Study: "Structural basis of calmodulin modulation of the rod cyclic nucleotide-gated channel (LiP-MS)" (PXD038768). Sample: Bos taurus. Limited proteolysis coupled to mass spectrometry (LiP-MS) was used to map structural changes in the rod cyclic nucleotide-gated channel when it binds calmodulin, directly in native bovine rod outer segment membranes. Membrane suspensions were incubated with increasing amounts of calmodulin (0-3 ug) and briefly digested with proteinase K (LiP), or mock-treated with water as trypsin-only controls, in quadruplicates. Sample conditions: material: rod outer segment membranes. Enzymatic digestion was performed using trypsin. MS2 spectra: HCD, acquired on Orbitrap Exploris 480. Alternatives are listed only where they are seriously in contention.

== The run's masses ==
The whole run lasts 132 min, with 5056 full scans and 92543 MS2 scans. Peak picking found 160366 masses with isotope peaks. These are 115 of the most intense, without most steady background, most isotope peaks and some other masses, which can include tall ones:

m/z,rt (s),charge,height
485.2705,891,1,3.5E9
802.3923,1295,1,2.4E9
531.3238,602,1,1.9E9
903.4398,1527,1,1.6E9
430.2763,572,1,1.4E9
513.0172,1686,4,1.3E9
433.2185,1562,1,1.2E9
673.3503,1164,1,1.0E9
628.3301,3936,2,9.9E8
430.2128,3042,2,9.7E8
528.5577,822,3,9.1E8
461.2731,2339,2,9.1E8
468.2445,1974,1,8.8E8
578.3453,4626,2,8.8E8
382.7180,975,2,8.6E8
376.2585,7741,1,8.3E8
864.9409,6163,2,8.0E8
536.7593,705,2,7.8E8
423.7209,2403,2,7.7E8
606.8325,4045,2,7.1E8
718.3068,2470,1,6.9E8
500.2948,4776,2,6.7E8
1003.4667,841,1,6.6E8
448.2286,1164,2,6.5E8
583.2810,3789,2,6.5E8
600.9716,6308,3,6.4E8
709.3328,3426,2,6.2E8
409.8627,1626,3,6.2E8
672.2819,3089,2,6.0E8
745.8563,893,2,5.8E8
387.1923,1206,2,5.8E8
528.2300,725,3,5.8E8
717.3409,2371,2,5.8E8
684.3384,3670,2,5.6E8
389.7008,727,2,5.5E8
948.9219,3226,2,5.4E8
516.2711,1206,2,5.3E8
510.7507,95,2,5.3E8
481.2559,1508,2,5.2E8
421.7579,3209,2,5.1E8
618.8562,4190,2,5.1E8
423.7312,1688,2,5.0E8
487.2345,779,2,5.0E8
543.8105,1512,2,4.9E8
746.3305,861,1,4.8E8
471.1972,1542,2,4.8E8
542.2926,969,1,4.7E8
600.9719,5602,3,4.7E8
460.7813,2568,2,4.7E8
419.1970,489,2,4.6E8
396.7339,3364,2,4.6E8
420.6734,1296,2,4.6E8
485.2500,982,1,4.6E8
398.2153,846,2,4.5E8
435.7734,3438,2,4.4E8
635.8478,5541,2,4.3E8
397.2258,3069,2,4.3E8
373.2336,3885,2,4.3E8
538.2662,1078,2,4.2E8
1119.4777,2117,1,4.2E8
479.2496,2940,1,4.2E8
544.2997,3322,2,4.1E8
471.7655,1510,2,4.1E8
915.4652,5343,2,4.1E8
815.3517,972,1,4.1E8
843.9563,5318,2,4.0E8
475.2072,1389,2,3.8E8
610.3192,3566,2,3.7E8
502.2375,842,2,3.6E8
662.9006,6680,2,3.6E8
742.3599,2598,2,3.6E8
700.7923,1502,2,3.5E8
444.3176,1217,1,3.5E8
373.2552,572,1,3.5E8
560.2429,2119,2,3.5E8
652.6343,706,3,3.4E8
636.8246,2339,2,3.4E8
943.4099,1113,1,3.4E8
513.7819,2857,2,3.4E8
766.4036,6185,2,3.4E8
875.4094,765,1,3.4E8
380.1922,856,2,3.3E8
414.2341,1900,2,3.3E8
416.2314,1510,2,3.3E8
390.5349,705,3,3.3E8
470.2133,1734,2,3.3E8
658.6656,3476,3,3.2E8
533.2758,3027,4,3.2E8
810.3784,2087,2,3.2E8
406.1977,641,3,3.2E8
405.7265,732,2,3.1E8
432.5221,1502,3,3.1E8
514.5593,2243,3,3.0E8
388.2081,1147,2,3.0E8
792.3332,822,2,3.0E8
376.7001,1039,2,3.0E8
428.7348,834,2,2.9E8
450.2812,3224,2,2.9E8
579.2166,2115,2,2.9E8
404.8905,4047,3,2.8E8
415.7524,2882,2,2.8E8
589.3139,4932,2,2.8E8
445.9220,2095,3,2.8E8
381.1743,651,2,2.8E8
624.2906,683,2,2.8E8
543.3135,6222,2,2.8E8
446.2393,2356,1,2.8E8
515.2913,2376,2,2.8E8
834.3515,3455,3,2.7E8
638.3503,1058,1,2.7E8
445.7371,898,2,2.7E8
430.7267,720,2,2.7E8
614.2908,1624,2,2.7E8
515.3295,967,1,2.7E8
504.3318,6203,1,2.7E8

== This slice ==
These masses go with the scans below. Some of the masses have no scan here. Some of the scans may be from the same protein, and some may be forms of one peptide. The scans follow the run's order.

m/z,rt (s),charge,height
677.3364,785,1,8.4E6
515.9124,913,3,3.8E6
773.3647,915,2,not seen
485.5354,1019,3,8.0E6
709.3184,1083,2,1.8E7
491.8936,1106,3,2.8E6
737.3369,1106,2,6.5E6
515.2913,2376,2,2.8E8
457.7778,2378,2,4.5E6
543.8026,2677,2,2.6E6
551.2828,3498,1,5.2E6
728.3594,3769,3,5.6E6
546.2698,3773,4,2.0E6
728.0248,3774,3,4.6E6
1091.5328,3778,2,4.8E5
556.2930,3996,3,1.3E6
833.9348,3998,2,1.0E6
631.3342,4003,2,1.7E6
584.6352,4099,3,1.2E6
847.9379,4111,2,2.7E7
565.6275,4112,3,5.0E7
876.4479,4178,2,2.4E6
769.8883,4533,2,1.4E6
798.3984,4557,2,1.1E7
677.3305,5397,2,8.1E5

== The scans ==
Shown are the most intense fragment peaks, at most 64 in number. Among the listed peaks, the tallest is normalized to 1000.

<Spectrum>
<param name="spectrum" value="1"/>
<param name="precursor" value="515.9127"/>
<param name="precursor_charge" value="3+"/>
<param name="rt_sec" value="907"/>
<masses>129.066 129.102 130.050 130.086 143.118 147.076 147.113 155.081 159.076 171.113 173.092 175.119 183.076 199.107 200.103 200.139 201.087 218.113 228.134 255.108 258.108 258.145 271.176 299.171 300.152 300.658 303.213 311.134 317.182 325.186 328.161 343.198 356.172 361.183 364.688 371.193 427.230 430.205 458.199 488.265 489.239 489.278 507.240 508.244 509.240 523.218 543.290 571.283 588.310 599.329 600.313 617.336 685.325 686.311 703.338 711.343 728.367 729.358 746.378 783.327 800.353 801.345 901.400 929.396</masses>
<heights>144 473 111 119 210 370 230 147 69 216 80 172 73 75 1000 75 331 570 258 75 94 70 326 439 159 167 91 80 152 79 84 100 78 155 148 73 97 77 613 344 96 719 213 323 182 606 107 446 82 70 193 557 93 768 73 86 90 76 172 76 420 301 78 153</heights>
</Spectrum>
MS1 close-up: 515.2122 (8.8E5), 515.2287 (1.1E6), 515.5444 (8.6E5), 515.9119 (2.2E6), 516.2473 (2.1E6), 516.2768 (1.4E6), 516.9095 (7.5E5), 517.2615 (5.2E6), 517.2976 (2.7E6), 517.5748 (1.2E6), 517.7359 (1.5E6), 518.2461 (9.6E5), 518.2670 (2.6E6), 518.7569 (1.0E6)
Interpreted peaks:
147.11,y1 +K
303.21,y2 +R
489.28,y4 +GE
617.34,y5 +Q
746.38,y6 +E
458.20,b4
571.28,b5 +L
685.33,b6 +N
800.35,b7 +N(+0.98)
929.40,b8 +E
129.10,y1-H2O
130.09,y1-NH3
599.33,y5-H2O
600.31,y5-NH3
300.66,y5-NH3(2+)
728.37,y6-H2O
729.36,y6-NH3
364.69,y6-H2O(2+)
255.11,b2-NH3
783.33,b7-NH3
430.21,a4
543.29,a5
901.40,a8
Rank 1: DRGELNN(+0.98)EQGERK
Confidence: low, 60%
Competing matches: DRGELN(+0.98)NEQGERK [very low, 35%]
The site of the modification is ambiguous.

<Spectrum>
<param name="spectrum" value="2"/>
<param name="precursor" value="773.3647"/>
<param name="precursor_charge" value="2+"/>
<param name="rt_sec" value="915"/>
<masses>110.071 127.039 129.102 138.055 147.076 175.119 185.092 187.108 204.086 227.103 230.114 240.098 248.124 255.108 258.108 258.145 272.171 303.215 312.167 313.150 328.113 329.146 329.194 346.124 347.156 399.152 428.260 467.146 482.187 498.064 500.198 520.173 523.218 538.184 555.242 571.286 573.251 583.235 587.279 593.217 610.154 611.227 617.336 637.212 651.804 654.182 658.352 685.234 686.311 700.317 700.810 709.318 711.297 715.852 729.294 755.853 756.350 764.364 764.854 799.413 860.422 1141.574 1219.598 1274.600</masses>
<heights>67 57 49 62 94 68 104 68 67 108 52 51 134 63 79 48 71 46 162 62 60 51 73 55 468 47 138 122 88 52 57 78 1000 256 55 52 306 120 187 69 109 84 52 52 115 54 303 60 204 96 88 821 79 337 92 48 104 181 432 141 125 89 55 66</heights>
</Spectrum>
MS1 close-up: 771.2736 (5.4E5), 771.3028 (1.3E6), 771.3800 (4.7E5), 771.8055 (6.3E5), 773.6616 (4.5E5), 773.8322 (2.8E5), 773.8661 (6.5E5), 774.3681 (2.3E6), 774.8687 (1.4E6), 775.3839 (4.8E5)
Interpreted peaks:
303.22,y2 +RK
617.34,y5 +QGE
860.42,y7 +NE
1274.60,y11
715.85,y12(2+) +R
571.29,b5
686.31,b6 +N(+0.98)
700.32,b12(2+)
129.10,y1-H2O
255.11,b2-NH3
764.36,precursor-H2O(2+)
764.85,precursor-NH3(2+)
Rank 1: DRGELN(+0.98)NEQGERK
Confidence: very high, 98%

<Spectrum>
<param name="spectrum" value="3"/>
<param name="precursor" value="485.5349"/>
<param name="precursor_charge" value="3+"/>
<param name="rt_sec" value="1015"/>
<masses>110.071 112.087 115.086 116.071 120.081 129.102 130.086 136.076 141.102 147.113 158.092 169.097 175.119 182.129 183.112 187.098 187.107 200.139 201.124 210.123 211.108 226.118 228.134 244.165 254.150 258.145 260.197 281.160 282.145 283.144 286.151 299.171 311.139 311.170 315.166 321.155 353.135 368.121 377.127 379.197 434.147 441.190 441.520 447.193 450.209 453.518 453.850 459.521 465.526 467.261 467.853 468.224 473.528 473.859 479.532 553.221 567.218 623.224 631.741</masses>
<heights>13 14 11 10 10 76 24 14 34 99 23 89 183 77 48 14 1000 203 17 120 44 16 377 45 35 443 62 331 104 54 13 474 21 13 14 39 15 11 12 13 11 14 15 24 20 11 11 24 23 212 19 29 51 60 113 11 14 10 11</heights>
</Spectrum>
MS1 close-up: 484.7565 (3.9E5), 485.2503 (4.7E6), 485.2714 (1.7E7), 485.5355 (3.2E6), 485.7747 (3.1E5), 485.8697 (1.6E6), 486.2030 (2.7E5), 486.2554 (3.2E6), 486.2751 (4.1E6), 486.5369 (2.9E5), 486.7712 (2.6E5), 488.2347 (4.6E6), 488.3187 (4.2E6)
Interpreted peaks: no assignments
Rank 1: not identified

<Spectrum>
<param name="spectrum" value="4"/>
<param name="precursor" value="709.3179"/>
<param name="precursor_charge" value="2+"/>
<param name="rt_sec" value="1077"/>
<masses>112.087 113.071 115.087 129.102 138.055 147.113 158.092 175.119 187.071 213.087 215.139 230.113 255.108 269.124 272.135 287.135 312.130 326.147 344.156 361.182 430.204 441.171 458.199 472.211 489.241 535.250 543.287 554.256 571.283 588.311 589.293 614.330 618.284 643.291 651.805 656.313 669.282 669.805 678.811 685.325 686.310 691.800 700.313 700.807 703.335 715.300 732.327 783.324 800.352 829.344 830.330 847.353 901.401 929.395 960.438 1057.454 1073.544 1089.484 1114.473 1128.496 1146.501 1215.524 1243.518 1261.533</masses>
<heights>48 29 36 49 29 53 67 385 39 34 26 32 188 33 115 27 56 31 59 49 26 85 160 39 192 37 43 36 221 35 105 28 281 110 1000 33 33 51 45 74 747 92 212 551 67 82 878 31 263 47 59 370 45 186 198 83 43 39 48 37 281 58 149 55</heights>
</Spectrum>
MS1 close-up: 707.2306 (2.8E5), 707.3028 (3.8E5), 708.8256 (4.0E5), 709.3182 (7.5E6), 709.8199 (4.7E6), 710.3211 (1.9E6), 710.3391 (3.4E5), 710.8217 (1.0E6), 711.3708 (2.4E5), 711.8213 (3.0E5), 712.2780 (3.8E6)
Against scan 2, this peptide measures about 128.09 Da lighter. The peaks in common include scan 2's b5 and b6. Moved by the same mass, divided by the ion's charge: that scan's y2 to 175.12 (y1 here), y5 to 489.24 (y4 here), y7 to 732.33 (y6 here), y11 to 1146.50 (y10 here), y12(2+) to 651.81 (y11(2+) here).
Interpreted peaks:
175.12,y1 +R
361.18,y3 +GE
489.24,y4 +Q
618.28,y5 +E
732.33,y6 +N
847.35,y7 +N(+0.98)
960.44,y8 +L
1089.48,y9 +E
1146.50,y10 +G
651.81,y11(2+) +R
272.14,b2 +DR
458.20,b4 +GE
571.28,b5 +L
686.31,b6 +N(+0.98)
800.35,b7 +N
929.40,b8 +E
1057.45,b9 +Q
1114.47,b10 +G
1243.52,b11 +E
158.09,y1-NH3
287.14,y2-NH3
344.16,y3-NH3
472.21,y4-NH3
715.30,y6-NH3
829.34,y7-H2O
830.33,y7-NH3
1128.50,y10-H2O
643.29,y11-NH3(2+)
255.11,b2-NH3
312.13,b3-NH3
441.17,b4-NH3
554.26,b5-NH3
669.28,b6-NH3
783.32,b7-NH3
430.20,a4
543.29,a5
901.40,a8
1215.52,a11
700.31,precursor-H2O(2+)
700.81,precursor-NH3(2+)
187.07,int GE
112.09,imm(R-NH3)
Rank 1: DRGELN(+0.98)NEQGER
Confidence: very high, 99%

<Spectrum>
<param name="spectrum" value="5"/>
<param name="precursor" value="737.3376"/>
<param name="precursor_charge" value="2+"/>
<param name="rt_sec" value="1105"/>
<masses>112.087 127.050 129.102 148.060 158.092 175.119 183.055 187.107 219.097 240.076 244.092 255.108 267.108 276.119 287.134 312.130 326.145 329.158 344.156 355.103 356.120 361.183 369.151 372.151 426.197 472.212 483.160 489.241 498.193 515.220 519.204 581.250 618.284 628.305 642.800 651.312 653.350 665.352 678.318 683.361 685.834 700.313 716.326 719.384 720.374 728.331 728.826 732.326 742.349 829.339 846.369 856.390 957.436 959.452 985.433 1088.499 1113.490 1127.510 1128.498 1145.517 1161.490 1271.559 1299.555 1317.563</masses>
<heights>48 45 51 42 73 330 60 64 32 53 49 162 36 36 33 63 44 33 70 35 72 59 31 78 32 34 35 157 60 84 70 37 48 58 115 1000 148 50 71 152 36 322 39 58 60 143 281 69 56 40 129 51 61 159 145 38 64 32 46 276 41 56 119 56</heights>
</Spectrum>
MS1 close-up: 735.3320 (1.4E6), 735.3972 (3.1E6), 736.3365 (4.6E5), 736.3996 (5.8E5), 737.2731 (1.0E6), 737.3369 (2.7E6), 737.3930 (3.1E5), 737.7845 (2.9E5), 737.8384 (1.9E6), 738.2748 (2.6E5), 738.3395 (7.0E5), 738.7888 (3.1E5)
Relative to scan 4, the neutral mass is about 56.04 Da heavier. Recurring here: scan 4's y1, y3, y4, y5 and y6. Shifted by that mass: that scan's b6 to 742.35, b7 to 856.39, b8 to 985.43, b9 to 1113.49, b11 to 1299.56.
Interpreted peaks:
175.12,y1 +R
361.18,y3 +GE
489.24,y4 +Q
618.28,y5 +E
732.33,y6 +N
846.37,y7 +N
959.45,y8 +L
1088.50,y9 +E
1145.52,y10 +G
651.31,y11(2+) +R
329.16,b2 +(+57.02)-DR
515.22,b4 +GE
628.31,b5 +L
742.35,b6 +N
856.39,b7 +N
985.43,b8 +E
1113.49,b9 +Q
1299.56,b11 +GE
158.09,y1-NH3
287.13,y2-NH3
344.16,y3-NH3
472.21,y4-NH3
829.34,y7-NH3
1127.51,y10-H2O
1128.50,y10-NH3
642.80,y11-NH3(2+)
312.13,b2-NH3
369.15,b3-NH3
498.19,b4-NH3
957.44,a8
1271.56,a11
728.33,precursor-H2O(2+)
728.83,precursor-NH3(2+)
244.09,int NE
372.15,int NEQ
112.09,imm(R-NH3)
Rank 1: (+57.02)-DRGELNNEQGER
Confidence: high, 85%

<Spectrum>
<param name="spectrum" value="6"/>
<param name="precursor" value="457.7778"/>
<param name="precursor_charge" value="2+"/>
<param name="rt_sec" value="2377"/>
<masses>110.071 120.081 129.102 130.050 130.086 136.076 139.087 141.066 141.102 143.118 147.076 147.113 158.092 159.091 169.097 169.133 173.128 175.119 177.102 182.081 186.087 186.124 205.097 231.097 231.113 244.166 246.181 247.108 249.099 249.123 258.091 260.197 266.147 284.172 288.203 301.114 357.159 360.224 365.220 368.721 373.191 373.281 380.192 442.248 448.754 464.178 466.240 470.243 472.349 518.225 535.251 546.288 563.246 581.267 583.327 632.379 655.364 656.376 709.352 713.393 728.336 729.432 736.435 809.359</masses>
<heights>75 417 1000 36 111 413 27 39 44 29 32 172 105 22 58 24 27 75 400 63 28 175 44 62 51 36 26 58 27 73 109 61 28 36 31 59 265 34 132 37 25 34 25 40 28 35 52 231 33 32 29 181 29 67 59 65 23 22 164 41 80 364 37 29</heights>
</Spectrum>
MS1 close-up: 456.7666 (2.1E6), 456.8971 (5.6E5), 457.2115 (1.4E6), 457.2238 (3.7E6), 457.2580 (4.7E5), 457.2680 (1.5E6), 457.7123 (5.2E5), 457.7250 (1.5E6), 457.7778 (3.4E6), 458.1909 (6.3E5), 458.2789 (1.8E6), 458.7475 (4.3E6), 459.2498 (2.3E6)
Interpreted peaks:
147.11,y1 +K
260.20,y2 +I
373.28,y3 +I
472.35,y4 +V
632.38,y5 +C(+57.02)
729.43,y6 +P
365.22,y6(2+)
186.12,b2 +GK
655.36,b6
129.10,y1-H2O
130.09,y1-NH3
169.10,b2-NH3
266.15,b3-NH3
357.16,int PC(+57.02)V
373.19,int C(+57.02)VI
470.24,int PC(+57.02)VI
583.33,int PC(+57.02)VII
Rank 1: GKPC(+57.02)VIIK
Confidence: very high, 99%

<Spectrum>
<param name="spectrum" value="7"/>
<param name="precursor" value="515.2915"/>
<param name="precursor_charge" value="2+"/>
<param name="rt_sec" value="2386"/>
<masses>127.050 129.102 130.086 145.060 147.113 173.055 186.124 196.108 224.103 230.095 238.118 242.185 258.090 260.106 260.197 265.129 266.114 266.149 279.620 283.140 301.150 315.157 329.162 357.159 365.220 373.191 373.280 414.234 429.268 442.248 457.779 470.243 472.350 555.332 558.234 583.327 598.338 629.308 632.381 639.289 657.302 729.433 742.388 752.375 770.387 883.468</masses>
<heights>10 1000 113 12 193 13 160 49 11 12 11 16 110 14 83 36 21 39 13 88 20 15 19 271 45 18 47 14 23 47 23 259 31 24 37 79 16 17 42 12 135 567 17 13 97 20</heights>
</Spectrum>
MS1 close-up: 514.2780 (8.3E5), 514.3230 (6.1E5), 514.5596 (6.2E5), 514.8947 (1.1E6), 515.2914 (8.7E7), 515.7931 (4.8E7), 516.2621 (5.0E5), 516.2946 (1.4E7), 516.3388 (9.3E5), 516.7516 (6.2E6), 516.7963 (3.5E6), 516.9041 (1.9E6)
Relative to scan 6, this peptide measures about 115.03 Da heavier. The two peak together, so the shorter may have broken off the longer in the ion source. Recurring here: that scan's y1, y2, y3, y4, y5, y6 and y6(2+). Shifted by that mass: scan 6's b2 to 301.15 (b3 here), b6 to 770.39 (b7 here).
Interpreted peaks:
147.11,y1 +K
260.20,y2 +I
373.28,y3 +I
472.35,y4 +V
632.38,y5 +C(+57.02)
729.43,y6 +P
365.22,y6(2+)
429.27,y7(2+) +K
457.78,y8(2+) +G
173.06,b2 +DG
301.15,b3 +K
558.23,b5 +PC(+57.02)
279.62,b5(2+)
657.30,b6 +V
770.39,b7 +I
883.47,b8 +I
129.10,y1-H2O
130.09,y1-NH3
242.19,y2-H2O
283.14,b3-H2O
639.29,b6-H2O
752.38,b7-H2O
145.06,a2
629.31,a6
742.39,a7
186.12,int GK
230.10,int PC(+57.02)-CO
258.09,int PC(+57.02)
260.11,int C(+57.02)V
357.16,int PC(+57.02)V
373.19,int C(+57.02)VI
470.24,int PC(+57.02)VI
583.33,int PC(+57.02)VII
Rank 1: DGKPC(+57.02)VIIK
Confidence: very high, 99%

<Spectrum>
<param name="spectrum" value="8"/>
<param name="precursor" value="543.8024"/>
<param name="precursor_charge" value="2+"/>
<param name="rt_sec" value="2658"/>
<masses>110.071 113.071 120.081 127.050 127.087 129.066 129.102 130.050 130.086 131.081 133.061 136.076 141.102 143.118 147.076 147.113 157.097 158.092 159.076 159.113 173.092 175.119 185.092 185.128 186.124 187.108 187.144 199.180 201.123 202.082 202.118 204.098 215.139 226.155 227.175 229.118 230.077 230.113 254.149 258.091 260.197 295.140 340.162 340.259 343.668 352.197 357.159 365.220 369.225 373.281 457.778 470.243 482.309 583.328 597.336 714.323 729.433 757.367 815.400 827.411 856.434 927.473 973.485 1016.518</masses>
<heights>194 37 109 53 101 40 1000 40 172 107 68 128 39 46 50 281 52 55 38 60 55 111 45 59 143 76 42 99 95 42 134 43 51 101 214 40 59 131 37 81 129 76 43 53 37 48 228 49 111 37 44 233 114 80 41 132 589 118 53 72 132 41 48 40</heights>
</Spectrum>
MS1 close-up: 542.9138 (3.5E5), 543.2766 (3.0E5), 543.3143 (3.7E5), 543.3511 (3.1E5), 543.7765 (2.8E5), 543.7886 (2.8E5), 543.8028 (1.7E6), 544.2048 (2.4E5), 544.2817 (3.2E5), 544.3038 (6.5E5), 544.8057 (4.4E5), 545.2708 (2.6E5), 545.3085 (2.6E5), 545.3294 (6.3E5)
Against scan 7, this peptide measures about 57.02 Da heavier. Recurring here: that scan's y1, y2, y3, y6, y6(2+) and y8(2+). Shifted by that mass: that scan's b2 to 230.08, b6 to 714.32, b7 to 827.41.
Interpreted peaks:
147.11,y1 +K
260.20,y2 +I
373.28,y3 +I
729.43,y6 +PC(+57.02)V
365.22,y6(2+)
457.78,y8(2+) +GK
230.08,b2 +(+57.02)-DG
714.32,b6
827.41,b7 +I
129.10,y1-H2O
130.09,y1-NH3
340.16,b3-H2O
202.08,a2
357.16,int PC(+57.02)V
470.24,int PC(+57.02)VI
583.33,int PC(+57.02)VII
Rank 1: (+57.02)-DGKPC(+57.02)VIIK
Confidence: moderate, 65%
Competing matches: D(+57.02)GKPC(+57.02)VIIK [very low, 25%]
The site of the modification is ambiguous.

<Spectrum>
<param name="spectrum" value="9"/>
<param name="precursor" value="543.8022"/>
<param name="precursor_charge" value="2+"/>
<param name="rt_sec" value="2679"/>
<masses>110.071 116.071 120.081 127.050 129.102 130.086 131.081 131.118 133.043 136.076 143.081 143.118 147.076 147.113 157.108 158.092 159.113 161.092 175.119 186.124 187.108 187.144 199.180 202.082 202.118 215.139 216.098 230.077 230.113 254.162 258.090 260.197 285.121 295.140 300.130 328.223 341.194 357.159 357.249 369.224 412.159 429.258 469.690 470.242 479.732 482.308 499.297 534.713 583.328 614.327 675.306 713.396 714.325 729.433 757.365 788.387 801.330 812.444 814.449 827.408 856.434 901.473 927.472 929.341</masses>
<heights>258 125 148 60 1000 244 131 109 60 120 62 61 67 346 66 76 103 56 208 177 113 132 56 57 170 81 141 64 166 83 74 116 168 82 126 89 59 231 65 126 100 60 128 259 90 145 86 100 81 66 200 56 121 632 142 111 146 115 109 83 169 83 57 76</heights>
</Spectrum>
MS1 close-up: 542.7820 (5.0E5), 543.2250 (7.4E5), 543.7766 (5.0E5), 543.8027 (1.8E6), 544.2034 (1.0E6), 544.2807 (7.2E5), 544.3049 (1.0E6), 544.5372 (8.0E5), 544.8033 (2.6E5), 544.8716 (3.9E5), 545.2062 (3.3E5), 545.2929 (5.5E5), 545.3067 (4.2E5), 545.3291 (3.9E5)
Compared with scan 7, the neutral mass is about 57.02 Da heavier. Recurring here: that scan's y1, y2 and y6. Moved by the same mass: scan 7's b2 to 230.08, b6 to 714.33, b7 to 827.41.
Interpreted peaks:
147.11,y1 +K
260.20,y2 +I
729.43,y6
230.08,b2 +(+57.02)-DG
714.33,b6
827.41,b7 +I
129.10,y1-H2O
130.09,y1-NH3
202.08,a2
133.04,imm(C(cam))
Rank 1: (+57.02)-DGKPC(+57.02)VIIK
Confidence: low, 55%
Competing matches: D(+57.02)GKPC(+57.02)VIIK [very low, 15%]
The site of the modification is ambiguous.

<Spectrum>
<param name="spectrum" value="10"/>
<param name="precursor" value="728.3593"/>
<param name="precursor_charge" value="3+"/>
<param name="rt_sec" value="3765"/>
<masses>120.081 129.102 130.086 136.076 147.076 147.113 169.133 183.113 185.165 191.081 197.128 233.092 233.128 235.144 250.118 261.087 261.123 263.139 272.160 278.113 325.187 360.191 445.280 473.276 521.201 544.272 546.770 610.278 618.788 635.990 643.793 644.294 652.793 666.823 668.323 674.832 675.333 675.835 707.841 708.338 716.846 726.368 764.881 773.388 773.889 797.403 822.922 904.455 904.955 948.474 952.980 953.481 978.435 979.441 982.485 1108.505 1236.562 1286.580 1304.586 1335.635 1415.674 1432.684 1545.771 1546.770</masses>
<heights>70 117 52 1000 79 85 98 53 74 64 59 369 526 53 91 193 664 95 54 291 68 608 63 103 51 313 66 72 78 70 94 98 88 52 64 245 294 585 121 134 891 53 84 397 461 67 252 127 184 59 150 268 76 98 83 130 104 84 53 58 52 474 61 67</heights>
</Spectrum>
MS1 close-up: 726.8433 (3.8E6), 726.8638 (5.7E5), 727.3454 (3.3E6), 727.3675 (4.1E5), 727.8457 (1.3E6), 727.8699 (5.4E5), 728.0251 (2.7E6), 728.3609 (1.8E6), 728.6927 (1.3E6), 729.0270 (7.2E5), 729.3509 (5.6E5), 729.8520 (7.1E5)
Interpreted peaks:
147.11,y1 +K
948.47,y8
1108.51,y9 +C(+57.02)
1236.56,y10 +Q
618.79,y10(2+)
668.32,y11(2+) +V
1432.68,y12 +P
716.85,y12(2+)
1545.77,y13 +L
773.39,y13(2+)
822.92,y14(2+) +V
904.46,y15(2+) +Y
952.98,y16(2+) +P
278.11,b2 +YN
1335.64,b11
129.10,y1-H2O
130.09,y1-NH3
644.29,y5-H2O
610.28,y10-NH3(2+)
707.84,y12-H2O(2+)
708.34,y12-NH3(2+)
764.88,y13-NH3(2+)
261.09,b2-NH3
521.20,b4-NH3
250.12,a2
169.13,int PV-CO
197.13,int PV
233.13,int PY-CO
235.14,int YV-CO
261.12,int PY
263.14,int YV
325.19,int PVQ
360.19,int PYV
473.28,int PYVL
136.08,imm(Y)
773.89,y13(2+) M+1
904.96,y15(2+) M+1
953.48,y16(2+) M+1
1546.77,y13 M+1
Rank 1: YNPYVLPVQC(+57.02)TGKRDEDK picked at isotope +1
Confidence: very high, 99%

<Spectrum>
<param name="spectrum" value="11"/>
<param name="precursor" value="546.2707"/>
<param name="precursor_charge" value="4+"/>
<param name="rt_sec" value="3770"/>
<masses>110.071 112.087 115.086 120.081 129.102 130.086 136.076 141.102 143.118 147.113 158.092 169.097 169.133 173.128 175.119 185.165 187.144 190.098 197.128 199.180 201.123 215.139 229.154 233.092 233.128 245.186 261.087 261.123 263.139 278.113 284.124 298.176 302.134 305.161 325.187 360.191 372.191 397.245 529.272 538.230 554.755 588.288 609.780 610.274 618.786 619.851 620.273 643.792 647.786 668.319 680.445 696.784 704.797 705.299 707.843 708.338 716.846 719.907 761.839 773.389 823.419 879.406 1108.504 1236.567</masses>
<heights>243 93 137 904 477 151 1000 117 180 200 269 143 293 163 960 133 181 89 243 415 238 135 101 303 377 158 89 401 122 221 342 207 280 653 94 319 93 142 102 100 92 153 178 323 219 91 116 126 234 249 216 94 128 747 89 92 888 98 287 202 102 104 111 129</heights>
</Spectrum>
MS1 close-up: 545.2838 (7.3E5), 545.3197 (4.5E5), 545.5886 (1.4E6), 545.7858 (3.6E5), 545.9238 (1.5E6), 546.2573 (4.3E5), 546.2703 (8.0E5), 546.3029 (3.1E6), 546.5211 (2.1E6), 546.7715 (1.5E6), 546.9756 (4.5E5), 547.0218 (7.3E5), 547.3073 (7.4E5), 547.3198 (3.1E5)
Interpreted peaks:
147.11,y1 +K
1108.50,y9
554.76,y9(2+)
1236.57,y10 +Q
618.79,y10(2+)
668.32,y11(2+) +V
716.85,y12(2+) +P
773.39,y13(2+) +L
278.11,b2 +YN
538.23,b4 +PY
129.10,y1-H2O
130.09,y1-NH3
609.78,y10-H2O(2+)
610.27,y10-NH3(2+)
707.84,y12-H2O(2+)
708.34,y12-NH3(2+)
261.09,b2-NH3
620.27,b5-NH3
325.19,int PVQ
360.19,int PYV
529.27,int KRDE
112.09,imm(R-NH3)
136.08,imm(Y)
Rank 1: YNPYVLPVQC(+57.02)TGKRDEDK
Confidence: high, 90%

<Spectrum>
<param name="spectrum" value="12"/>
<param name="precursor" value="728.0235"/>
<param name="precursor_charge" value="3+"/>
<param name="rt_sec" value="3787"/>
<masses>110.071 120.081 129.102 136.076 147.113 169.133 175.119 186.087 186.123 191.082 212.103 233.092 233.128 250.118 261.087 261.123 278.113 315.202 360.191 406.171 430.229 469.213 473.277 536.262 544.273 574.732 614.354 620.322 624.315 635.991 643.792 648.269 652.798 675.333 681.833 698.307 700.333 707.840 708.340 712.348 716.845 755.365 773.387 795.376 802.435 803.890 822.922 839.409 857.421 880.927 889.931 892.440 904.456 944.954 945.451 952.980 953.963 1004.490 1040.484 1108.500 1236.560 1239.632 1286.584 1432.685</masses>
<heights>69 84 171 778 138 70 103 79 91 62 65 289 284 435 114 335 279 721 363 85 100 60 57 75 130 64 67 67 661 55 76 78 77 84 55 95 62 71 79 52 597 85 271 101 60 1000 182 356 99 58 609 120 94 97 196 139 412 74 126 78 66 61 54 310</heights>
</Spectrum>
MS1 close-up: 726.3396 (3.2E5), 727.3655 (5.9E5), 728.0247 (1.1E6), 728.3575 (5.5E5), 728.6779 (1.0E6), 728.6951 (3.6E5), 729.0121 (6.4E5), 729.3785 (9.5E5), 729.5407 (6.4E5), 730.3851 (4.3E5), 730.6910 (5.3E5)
The same neutral mass as scan 11, at another charge and at about the same time. The peaks in common include scan 11's b2, y1, y9, y10, y12(2+) and y13(2+).
Interpreted peaks:
147.11,y1 +K
1108.50,y9
1236.56,y10 +Q
1432.69,y12 +PV
716.85,y12(2+)
773.39,y13(2+) +L
822.92,y14(2+) +V
904.46,y15(2+) +Y
952.98,y16(2+) +P
278.11,b2 +YN
129.10,y1-H2O
707.84,y12-H2O(2+)
261.09,b2-NH3
250.12,a2
360.19,int PYV
473.28,int PYVL
136.08,imm(Y)
708.34,y12-H2O(2+) M+1
Rank 1: YNPYVLPVQC(+57.02)TGKRDEDK
Confidence: high, 90%

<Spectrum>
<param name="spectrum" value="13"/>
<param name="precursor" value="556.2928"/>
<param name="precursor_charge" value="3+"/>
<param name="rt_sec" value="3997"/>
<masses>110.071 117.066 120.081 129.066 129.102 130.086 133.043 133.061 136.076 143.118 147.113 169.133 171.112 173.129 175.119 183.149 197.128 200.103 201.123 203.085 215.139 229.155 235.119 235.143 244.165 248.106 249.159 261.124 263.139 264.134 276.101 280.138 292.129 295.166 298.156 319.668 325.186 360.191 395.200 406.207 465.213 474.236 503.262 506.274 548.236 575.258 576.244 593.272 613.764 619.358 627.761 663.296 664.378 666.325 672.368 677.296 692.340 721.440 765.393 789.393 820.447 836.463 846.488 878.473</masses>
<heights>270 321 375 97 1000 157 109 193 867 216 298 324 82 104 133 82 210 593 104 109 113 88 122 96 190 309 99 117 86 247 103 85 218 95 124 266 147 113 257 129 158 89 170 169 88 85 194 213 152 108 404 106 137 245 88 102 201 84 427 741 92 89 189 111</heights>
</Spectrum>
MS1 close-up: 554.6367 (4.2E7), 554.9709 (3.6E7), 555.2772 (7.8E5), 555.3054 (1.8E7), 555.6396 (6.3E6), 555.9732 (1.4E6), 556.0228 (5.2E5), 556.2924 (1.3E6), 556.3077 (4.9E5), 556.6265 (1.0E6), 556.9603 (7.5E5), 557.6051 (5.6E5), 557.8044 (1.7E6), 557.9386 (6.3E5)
Interpreted peaks:
147.11,y1 +K
465.21,y4 +C(+57.02)TG
593.27,y5 +Q
692.34,y6 +V
789.39,y7 +P
395.20,y7(2+)
406.21,b3 +KYN
503.26,b4 +P
666.33,b5 +Y
765.39,b6 +V
878.47,b7 +L
129.10,y1-H2O
130.09,y1-NH3
575.26,y5-H2O
576.24,y5-NH3
325.19,int PVQ
360.19,int PYV
474.24,int NPYV
133.04,imm(C(cam))
136.08,imm(Y)
Rank 1: KYNPYVLPVQC(+57.02)TGK
Confidence: very high, 99%

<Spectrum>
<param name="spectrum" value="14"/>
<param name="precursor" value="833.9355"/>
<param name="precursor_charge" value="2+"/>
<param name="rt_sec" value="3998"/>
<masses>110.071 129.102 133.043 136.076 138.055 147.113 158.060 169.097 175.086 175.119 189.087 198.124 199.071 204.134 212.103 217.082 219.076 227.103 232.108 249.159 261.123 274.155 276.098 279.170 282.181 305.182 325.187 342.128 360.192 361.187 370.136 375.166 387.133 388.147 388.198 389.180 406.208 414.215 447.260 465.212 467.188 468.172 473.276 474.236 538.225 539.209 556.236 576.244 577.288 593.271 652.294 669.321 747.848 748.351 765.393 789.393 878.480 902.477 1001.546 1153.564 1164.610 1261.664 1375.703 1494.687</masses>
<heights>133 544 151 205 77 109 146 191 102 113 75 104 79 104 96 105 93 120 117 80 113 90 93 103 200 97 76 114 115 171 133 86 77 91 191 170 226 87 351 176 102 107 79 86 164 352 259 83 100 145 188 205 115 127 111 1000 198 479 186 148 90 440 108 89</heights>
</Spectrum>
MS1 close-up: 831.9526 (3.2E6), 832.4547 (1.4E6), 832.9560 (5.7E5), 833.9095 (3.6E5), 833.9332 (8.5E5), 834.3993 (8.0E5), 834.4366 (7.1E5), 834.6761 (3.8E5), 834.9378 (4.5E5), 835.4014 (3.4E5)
Same neutral mass as scan 13, in a different charge state and at about the same time. Shared peaks include scan 13's b3, b6, b7, y1, y4, y5 and y7.
Interpreted peaks:
147.11,y1 +K
204.13,y2 +G
305.18,y3 +T
465.21,y4 +C(+57.02)
593.27,y5 +Q
789.39,y7 +PV
902.48,y8 +L
1001.55,y9 +V
1164.61,y10 +Y
1261.66,y11 +P
1375.70,y12 +N
406.21,b3 +KYN
765.39,b6 +PYV
878.48,b7 +L
129.10,y1-H2O
576.24,y5-NH3
274.16,b2-H2O
388.20,b3-H2O
389.18,b3-NH3
212.10,int NP
261.12,int PY
325.19,int PVQ
360.19,int PYV
375.17,int YNP
473.28,int PYVL
474.24,int NPYV
133.04,imm(C(cam))
136.08,imm(Y)
Rank 1: KYNPYVLPVQC(+57.02)TGK
Confidence: very high, 99%

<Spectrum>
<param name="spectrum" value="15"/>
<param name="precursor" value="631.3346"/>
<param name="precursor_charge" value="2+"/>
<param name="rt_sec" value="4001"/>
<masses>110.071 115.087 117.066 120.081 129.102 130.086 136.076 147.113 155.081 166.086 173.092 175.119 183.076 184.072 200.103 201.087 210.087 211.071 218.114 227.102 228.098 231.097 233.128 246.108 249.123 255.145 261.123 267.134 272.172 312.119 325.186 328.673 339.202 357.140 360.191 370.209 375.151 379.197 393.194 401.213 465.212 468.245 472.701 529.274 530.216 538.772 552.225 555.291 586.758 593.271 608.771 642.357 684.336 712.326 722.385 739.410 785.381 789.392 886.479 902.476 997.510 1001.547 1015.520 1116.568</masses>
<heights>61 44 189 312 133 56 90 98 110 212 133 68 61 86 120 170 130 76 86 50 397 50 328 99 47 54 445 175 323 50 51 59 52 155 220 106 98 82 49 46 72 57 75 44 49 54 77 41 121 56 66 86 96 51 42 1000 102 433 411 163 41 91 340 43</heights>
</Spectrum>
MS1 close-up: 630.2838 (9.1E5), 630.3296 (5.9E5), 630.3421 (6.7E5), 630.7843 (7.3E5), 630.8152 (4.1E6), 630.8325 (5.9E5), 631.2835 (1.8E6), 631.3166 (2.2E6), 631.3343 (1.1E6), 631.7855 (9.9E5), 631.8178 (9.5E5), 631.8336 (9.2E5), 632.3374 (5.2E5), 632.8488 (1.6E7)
Relative to scan 14, the neutral mass is about 405.20 Da lighter. Shared peaks include scan 14's y1, y4, y5, y7, y8 and y9. Shifted by that mass: scan 14's b6 to 360.19 (b3 here).
Interpreted peaks:
147.11,y1 +K
465.21,y4 +C(+57.02)TG
593.27,y5 +Q
789.39,y7 +PV
902.48,y8 +L
1001.55,y9 +V
261.12,b2 +PY
360.19,b3 +V
129.10,y1-H2O
130.09,y1-NH3
233.13,a2
325.19,int PVQ
136.08,imm(Y)
Rank 1: PYVLPVQC(+57.02)TGK
Confidence: very high, 99%

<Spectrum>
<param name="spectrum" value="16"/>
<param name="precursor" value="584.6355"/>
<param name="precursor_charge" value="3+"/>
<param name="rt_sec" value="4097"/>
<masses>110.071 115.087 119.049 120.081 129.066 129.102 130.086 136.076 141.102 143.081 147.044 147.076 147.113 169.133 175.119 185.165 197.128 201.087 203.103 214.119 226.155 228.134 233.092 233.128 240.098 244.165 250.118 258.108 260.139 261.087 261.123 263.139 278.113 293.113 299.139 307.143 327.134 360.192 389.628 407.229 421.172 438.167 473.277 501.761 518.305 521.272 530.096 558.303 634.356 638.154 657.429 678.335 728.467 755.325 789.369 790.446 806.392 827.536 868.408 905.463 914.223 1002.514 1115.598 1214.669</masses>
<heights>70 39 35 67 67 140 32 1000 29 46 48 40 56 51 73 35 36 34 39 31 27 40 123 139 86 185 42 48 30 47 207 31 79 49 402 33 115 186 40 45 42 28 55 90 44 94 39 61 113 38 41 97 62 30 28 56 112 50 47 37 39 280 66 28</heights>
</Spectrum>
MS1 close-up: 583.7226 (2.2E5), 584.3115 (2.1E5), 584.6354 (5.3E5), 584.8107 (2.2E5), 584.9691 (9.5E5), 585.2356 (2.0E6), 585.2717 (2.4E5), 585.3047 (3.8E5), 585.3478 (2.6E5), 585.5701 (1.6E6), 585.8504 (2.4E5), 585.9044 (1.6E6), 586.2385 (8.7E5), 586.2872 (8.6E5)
Relative to scan 12, the neutral mass is about 430.16 Da lighter. The peaks in common include scan 12's b2. Moved by the same mass, divided by the ion's charge: scan 12's y9 to 678.34 (y5 here), y10 to 806.39 (y6 here), y12 to 1002.51 (y8 here), y12(2+) to 501.76 (y8(2+) here), y13(2+) to 558.30 (y9(2+) here).
Interpreted peaks:
175.12,y1 +R
518.31,y4 +TGK(+57.02)
678.34,y5 +C(+57.02)
806.39,y6 +Q
905.46,y7 +V
1002.51,y8 +P
501.76,y8(2+)
1115.60,y9 +L
558.30,y9(2+)
1214.67,y10 +V
278.11,b2 +YN
789.37,y6-NH3
261.09,b2-NH3
250.12,a2
360.19,int PYV
473.28,int PYVL
136.08,imm(Y)
Rank 1: YNPYVLPVQC(+57.02)TGK(+57.02)R
Confidence: moderate, 70%

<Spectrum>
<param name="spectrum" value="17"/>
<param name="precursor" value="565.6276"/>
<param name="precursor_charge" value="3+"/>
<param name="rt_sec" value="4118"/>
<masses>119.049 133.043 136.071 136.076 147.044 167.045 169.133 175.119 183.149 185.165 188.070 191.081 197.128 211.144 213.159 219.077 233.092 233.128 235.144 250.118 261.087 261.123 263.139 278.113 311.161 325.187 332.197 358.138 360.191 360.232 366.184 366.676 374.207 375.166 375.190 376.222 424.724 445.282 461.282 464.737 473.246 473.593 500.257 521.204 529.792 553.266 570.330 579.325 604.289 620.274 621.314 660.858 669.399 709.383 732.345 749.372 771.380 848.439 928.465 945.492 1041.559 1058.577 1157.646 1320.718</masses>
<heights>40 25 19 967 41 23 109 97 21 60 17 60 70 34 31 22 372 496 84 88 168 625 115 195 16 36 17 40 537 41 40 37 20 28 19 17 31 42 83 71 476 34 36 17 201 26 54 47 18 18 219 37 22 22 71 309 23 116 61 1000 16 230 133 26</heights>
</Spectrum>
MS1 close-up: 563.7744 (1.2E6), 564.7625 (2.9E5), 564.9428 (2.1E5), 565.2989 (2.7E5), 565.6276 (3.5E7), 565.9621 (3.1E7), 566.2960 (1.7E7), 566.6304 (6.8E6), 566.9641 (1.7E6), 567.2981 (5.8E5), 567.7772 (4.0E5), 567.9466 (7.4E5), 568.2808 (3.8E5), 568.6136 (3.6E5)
Relative to scan 12, this peptide measures about 487.19 Da lighter. Shared peaks include scan 12's b2. Shifted by that mass, divided by the ion's charge: that scan's y9 to 621.31 (y5 here), y10 to 749.37 (y6 here), y12 to 945.49 (y8 here), y12(2+) to 473.25 (y8(2+) here), y13(2+) to 529.79 (y9(2+) here).
Interpreted peaks:
175.12,y1 +R
360.23,y3 +GK
461.28,y4 +T
621.31,y5 +C(+57.02)
311.16,y5(2+)
749.37,y6 +Q
375.19,y6(2+)
848.44,y7 +V
424.72,y7(2+)
945.49,y8 +P
473.25,y8(2+)
1058.58,y9 +L
529.79,y9(2+)
1157.65,y10 +V
579.33,y10(2+)
1320.72,y11 +Y
660.86,y11(2+)
709.38,y12(2+) +P
278.11,b2 +YN
375.17,b3 +P
604.29,y5-NH3
732.35,y6-NH3
366.18,y6-H2O(2+)
366.68,y6-NH3(2+)
928.47,y8-NH3
464.74,y8-NH3(2+)
1041.56,y9-NH3
261.09,b2-NH3
358.14,b3-NH3
521.20,b4-NH3
620.27,b5-NH3
250.12,a2
169.13,int PV-CO
183.15,int LP-CO
185.17,int VL-CO
197.13,int PV
211.14,int LP
213.16,int VL
233.13,int PY-CO
235.14,int YV-CO
261.12,int PY
263.14,int YV
325.19,int PVQ
360.19,int PYV
376.22,int YVL
570.33,int PYVLP
669.40,int PYVLPV
133.04,imm(C(cam))
136.08,imm(Y)
Rank 1: YNPYVLPVQC(+57.02)TGKR
Confidence: very high, 99%

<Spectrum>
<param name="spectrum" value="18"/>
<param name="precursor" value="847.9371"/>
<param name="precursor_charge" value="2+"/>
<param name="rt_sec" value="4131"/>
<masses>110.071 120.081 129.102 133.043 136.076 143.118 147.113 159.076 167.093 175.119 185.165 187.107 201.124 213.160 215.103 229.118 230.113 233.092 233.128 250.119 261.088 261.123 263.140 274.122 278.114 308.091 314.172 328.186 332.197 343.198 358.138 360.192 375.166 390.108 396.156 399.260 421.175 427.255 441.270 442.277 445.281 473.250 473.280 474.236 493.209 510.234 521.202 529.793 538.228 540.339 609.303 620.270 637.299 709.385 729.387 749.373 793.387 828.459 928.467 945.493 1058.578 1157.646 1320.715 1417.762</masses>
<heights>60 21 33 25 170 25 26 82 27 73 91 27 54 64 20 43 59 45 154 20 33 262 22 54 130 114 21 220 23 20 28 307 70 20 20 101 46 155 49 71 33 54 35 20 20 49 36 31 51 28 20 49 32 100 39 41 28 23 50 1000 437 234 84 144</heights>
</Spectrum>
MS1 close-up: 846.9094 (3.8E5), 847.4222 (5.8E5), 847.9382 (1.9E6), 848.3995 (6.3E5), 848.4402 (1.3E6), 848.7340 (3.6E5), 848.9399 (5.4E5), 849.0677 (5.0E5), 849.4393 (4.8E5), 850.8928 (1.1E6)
The same neutral mass as scan 17, in a different charge state and at about the same time. The peaks in common include that scan's y6, y8, y8(2+), y9, y9(2+), y10, y11 and y12(2+).
Interpreted peaks:
175.12,y1 +R
749.37,y6
945.49,y8 +PV
473.25,y8(2+)
1058.58,y9 +L
529.79,y9(2+)
1157.65,y10 +V
1320.72,y11 +Y
1417.76,y12 +P
709.39,y12(2+)
278.11,b2 +YN
375.17,b3 +P
538.23,b4 +Y
637.30,b5 +V
928.47,y8-NH3
261.09,b2-NH3
358.14,b3-NH3
521.20,b4-NH3
620.27,b5-NH3
250.12,a2
510.23,a4
609.30,a5
159.08,int TG
185.17,int VL-CO
213.16,int VL
233.13,int PY-CO
261.12,int PY
263.14,int YV
360.19,int PYV
474.24,int NPYV
133.04,imm(C(cam))
136.08,imm(Y)
Rank 1: YNPYVLPVQC(+57.02)TGKR
Confidence: very high, 99%

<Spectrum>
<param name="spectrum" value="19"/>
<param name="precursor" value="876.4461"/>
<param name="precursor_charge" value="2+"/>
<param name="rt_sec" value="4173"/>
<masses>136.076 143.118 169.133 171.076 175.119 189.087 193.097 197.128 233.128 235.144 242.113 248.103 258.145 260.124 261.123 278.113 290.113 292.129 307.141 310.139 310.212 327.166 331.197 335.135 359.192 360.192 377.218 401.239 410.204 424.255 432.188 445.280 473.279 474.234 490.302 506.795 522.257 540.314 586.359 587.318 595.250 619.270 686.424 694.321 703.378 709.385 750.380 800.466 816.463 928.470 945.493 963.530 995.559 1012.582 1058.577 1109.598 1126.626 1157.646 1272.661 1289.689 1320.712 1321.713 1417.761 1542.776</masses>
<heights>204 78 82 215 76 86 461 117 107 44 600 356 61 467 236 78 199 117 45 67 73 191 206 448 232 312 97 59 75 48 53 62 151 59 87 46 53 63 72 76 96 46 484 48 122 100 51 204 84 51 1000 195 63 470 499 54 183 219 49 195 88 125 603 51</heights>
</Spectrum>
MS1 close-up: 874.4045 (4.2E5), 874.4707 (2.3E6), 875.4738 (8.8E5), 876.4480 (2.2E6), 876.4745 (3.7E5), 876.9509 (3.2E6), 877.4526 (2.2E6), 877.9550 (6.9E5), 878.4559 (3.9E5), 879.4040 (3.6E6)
Interpreted peaks:
175.12,y1 +R
945.49,y8
1058.58,y9 +L
1157.65,y10 +V
1320.71,y11 +Y
1417.76,y12 +P
709.39,y12(2+)
335.14,b2 +(+57.02)-YN
432.19,b3 +P
595.25,b4 +Y
694.32,b5 +V
928.47,y8-NH3
193.10,a1
307.14,a2
310.21,int VLP
360.19,int PYV
473.28,int PYVL
474.23,int NPYV
136.08,imm(Y)
1321.71,y11 M+1
Rank 1: (+57.02)-YNPYVLPVQC(+57.02)TGKR
Confidence: very low, 35%

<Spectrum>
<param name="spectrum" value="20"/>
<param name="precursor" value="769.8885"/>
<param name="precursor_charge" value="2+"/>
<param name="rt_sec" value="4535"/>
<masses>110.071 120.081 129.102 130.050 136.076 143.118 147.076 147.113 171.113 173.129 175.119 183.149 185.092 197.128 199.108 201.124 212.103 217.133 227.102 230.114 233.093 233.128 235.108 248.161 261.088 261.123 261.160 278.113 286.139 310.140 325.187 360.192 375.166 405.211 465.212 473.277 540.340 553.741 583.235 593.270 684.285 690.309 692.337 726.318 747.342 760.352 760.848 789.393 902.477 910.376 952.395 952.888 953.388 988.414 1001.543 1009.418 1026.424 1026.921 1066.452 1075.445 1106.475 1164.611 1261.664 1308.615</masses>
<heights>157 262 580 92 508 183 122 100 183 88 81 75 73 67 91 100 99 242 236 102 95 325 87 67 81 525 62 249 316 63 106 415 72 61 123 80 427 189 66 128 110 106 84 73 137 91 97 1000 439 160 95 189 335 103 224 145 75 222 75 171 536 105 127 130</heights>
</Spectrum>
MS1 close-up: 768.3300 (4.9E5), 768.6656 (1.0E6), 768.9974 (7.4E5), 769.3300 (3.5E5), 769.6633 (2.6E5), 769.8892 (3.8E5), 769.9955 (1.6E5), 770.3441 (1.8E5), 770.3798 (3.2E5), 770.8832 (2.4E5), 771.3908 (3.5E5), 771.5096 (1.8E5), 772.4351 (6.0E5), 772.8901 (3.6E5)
Against scan 14, this peptide measures about 128.09 Da lighter. Recurring here: scan 14's y1, y4, y5, y7, y8, y9, y10 and y11. Moved by the same mass: that scan's b3 to 278.11 (b2 here).
Interpreted peaks:
147.11,y1 +K
465.21,y4 +C(+57.02)TG
593.27,y5 +Q
692.34,y6 +V
789.39,y7 +P
902.48,y8 +L
1001.54,y9 +V
1164.61,y10 +Y
1261.66,y11 +P
278.11,b2 +YN
375.17,b3 +P
129.10,y1-H2O
261.09,b2-NH3
325.19,int PVQ
360.19,int PYV
473.28,int PYVL
136.08,imm(Y)
Rank 1: YNPYVLPVQC(+57.02)TGK
Confidence: very high, 99%

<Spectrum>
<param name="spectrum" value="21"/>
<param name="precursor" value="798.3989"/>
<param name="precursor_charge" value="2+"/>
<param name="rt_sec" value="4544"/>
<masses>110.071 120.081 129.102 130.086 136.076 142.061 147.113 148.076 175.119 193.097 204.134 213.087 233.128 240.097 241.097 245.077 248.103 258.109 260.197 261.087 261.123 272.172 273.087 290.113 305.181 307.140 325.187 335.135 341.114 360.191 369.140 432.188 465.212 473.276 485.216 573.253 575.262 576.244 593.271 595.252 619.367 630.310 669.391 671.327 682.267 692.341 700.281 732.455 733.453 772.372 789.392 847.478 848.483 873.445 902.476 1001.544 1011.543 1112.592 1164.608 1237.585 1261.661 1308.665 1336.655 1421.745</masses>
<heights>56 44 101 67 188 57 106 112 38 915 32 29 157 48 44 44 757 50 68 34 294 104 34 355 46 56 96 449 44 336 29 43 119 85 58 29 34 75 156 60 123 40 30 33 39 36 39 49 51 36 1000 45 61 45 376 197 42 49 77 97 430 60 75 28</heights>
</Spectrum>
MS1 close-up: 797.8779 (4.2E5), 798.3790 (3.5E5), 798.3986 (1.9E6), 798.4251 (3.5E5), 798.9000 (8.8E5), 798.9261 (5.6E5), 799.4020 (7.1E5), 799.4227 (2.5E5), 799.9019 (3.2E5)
Compared with scan 20, this peptide measures about 57.02 Da heavier. Recurring here: scan 20's y4, y5, y6, y7, y8, y9, y10 and y11. Moved by the same mass: that scan's b2 to 335.14, b3 to 432.19.
Interpreted peaks:
147.11,y1 +K
204.13,y2 +G
305.18,y3 +T
465.21,y4 +C(+57.02)
593.27,y5 +Q
692.34,y6 +V
789.39,y7 +P
902.48,y8 +L
1001.54,y9 +V
1164.61,y10 +Y
1261.66,y11 +P
335.14,b2 +(+57.02)-YN
432.19,b3 +P
595.25,b4 +Y
129.10,y1-H2O
130.09,y1-NH3
575.26,y5-H2O
576.24,y5-NH3
772.37,y7-NH3
193.10,a1
307.14,a2
233.13,int PY-CO
261.12,int PY
325.19,int PVQ
360.19,int PYV
473.28,int PYVL
485.22,int PVQC(+57.02)
136.08,imm(Y)
Rank 1: (+57.02)-YNPYVLPVQC(+57.02)TGK
Confidence: moderate, 75%

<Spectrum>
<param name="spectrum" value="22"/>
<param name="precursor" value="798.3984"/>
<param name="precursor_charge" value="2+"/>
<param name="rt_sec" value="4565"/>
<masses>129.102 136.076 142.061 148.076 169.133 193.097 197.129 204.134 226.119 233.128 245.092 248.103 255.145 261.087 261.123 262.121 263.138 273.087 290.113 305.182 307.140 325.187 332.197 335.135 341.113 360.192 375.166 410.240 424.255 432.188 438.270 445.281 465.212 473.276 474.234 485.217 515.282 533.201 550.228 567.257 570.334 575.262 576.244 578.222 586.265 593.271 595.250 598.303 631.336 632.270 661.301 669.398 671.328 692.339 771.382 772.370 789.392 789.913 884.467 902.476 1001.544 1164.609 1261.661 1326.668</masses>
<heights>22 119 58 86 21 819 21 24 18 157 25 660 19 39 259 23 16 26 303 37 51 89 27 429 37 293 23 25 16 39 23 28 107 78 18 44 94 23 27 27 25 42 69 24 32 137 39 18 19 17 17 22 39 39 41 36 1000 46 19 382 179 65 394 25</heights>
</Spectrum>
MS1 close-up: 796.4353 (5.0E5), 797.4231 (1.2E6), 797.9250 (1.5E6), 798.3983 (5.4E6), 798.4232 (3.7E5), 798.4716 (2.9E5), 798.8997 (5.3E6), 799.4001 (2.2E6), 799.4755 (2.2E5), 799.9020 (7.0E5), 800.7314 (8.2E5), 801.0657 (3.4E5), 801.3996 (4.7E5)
Against scan 20, the neutral mass is about 57.02 Da heavier. Shared peaks include that scan's y4, y5, y6, y7, y8, y9, y10 and y11. Moved by the same mass: scan 20's b2 to 335.14, b3 to 432.19, y1 to 204.13 (y2 here).
Interpreted peaks:
204.13,y2 +GK
305.18,y3 +T
465.21,y4 +C(+57.02)
593.27,y5 +Q
692.34,y6 +V
789.39,y7 +P
902.48,y8 +L
1001.54,y9 +V
1164.61,y10 +Y
1261.66,y11 +P
631.34,y11(2+)
335.14,b2 +(+57.02)-YN
432.19,b3 +P
595.25,b4 +Y
129.10,y1-H2O
575.26,y5-H2O
576.24,y5-NH3
771.38,y7-H2O
772.37,y7-NH3
884.47,y8-H2O
578.22,b4-NH3
193.10,a1
307.14,a2
567.26,a4
169.13,int PV-CO
197.13,int PV
233.13,int PY-CO
261.12,int PY
263.14,int YV
325.19,int PVQ
360.19,int PYV
375.17,int NPY
438.27,int LPVQ
473.28,int PYVL
474.23,int NPYV
485.22,int PVQC(+57.02)
586.27,int PVQC(+57.02)T
669.40,int PYVLPV
136.08,imm(Y)
Rank 1: (+57.02)-YNPYVLPVQC(+57.02)TGK
Confidence: moderate, 70%

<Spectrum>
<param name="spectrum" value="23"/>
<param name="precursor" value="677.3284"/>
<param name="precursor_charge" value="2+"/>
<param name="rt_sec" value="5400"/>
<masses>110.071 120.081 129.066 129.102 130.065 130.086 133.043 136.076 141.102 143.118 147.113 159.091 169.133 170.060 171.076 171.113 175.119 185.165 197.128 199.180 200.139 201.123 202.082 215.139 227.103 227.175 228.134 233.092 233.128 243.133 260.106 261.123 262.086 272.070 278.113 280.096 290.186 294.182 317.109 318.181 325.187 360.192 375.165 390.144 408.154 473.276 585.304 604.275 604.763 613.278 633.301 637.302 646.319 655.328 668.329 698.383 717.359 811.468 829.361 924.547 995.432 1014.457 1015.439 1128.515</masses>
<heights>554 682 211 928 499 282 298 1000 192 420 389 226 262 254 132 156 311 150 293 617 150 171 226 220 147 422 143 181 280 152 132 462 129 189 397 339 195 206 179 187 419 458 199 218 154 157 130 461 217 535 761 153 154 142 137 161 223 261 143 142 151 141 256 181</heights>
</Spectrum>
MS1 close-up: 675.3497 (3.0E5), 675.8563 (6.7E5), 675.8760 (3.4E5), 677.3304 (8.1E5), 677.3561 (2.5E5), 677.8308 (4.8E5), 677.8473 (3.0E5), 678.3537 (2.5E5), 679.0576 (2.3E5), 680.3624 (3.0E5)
Compared with scan 20, the neutral mass is about 185.12 Da lighter. Recurring here: that scan's b2 and b3. Shifted by that mass: that scan's y4 to 280.10 (y2 here), y5 to 408.15 (y3 here), y7 to 604.28 (y5 here), y8 to 717.36 (y6 here).
Interpreted peaks:
280.10,y2 +C(+57.02)T
408.15,y3 +Q
604.28,y5 +PV
717.36,y6 +L
278.11,b2 +YN
375.17,b3 +P
637.30,b5 +YV
262.09,y2-H2O
390.14,y3-H2O
260.11,b2-H2O
668.33,precursor-H2O(2+)
133.04,imm(C(cam))
136.08,imm(Y)
Rank 1: YNPYVLPVQC(+57.02)T
Confidence: very high, 99%

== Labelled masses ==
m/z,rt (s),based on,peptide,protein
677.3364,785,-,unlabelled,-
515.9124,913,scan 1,DRGELNN(+0.98)EQGERK (site uncertain),ATP1B1
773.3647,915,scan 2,DRGELN(+0.98)NEQGERK,ATP1B1
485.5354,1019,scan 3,unlabelled,-
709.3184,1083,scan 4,DRGELN(+0.98)NEQGER,ATP1B1
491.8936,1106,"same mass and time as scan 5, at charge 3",(+57.02)-DRGELNNEQGER,ATP1B1
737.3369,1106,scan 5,(+57.02)-DRGELNNEQGER,ATP1B1
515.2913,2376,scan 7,DGKPC(+57.02)VIIK,ATP1B1
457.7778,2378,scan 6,GKPC(+57.02)VIIK,ATP1B1
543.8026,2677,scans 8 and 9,(+57.02)-DGKPC(+57.02)VIIK (site uncertain),ATP1B1
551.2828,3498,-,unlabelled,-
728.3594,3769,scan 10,YNPYVLPVQC(+57.02)TGKRDEDK picked at isotope +1,ATP1B1
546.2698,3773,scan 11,YNPYVLPVQC(+57.02)TGKRDEDK,ATP1B1
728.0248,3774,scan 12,YNPYVLPVQC(+57.02)TGKRDEDK,ATP1B1
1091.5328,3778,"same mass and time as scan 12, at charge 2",YNPYVLPVQC(+57.02)TGKRDEDK,ATP1B1
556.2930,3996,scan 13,KYNPYVLPVQC(+57.02)TGK,ATP1B1
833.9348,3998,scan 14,KYNPYVLPVQC(+57.02)TGK,ATP1B1
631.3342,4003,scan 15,PYVLPVQC(+57.02)TGK,ATP1B1
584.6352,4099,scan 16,YNPYVLPVQC(+57.02)TGK(+57.02)R (uncertain),"ATP1B1, if the peptide is right"
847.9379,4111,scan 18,YNPYVLPVQC(+57.02)TGKR,ATP1B1
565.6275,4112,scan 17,YNPYVLPVQC(+57.02)TGKR,ATP1B1
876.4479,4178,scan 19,(+57.02)-YNPYVLPVQC(+57.02)TGKR (only a guess),"ATP1B1, if the peptide is right"
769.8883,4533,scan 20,YNPYVLPVQC(+57.02)TGK,ATP1B1
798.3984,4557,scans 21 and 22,(+57.02)-YNPYVLPVQC(+57.02)TGK (uncertain),"ATP1B1, if the peptide is right"
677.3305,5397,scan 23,YNPYVLPVQC(+57.02)T,ATP1B1

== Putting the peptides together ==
- Scans 1, 2, 4, 5, 6, 7, 8, 10, 11, 12, 13, 14, 15, 17, 18, 20 and 23: 10 peptides of Sodium/potassium-transporting ATPase subunit beta (ATP1B1, G3MWR4). These scans cover residues 135-147, 171-179 and 203-221 of its 303 residues. Scans 9, 16, 19, 21 and 22 may belong here too.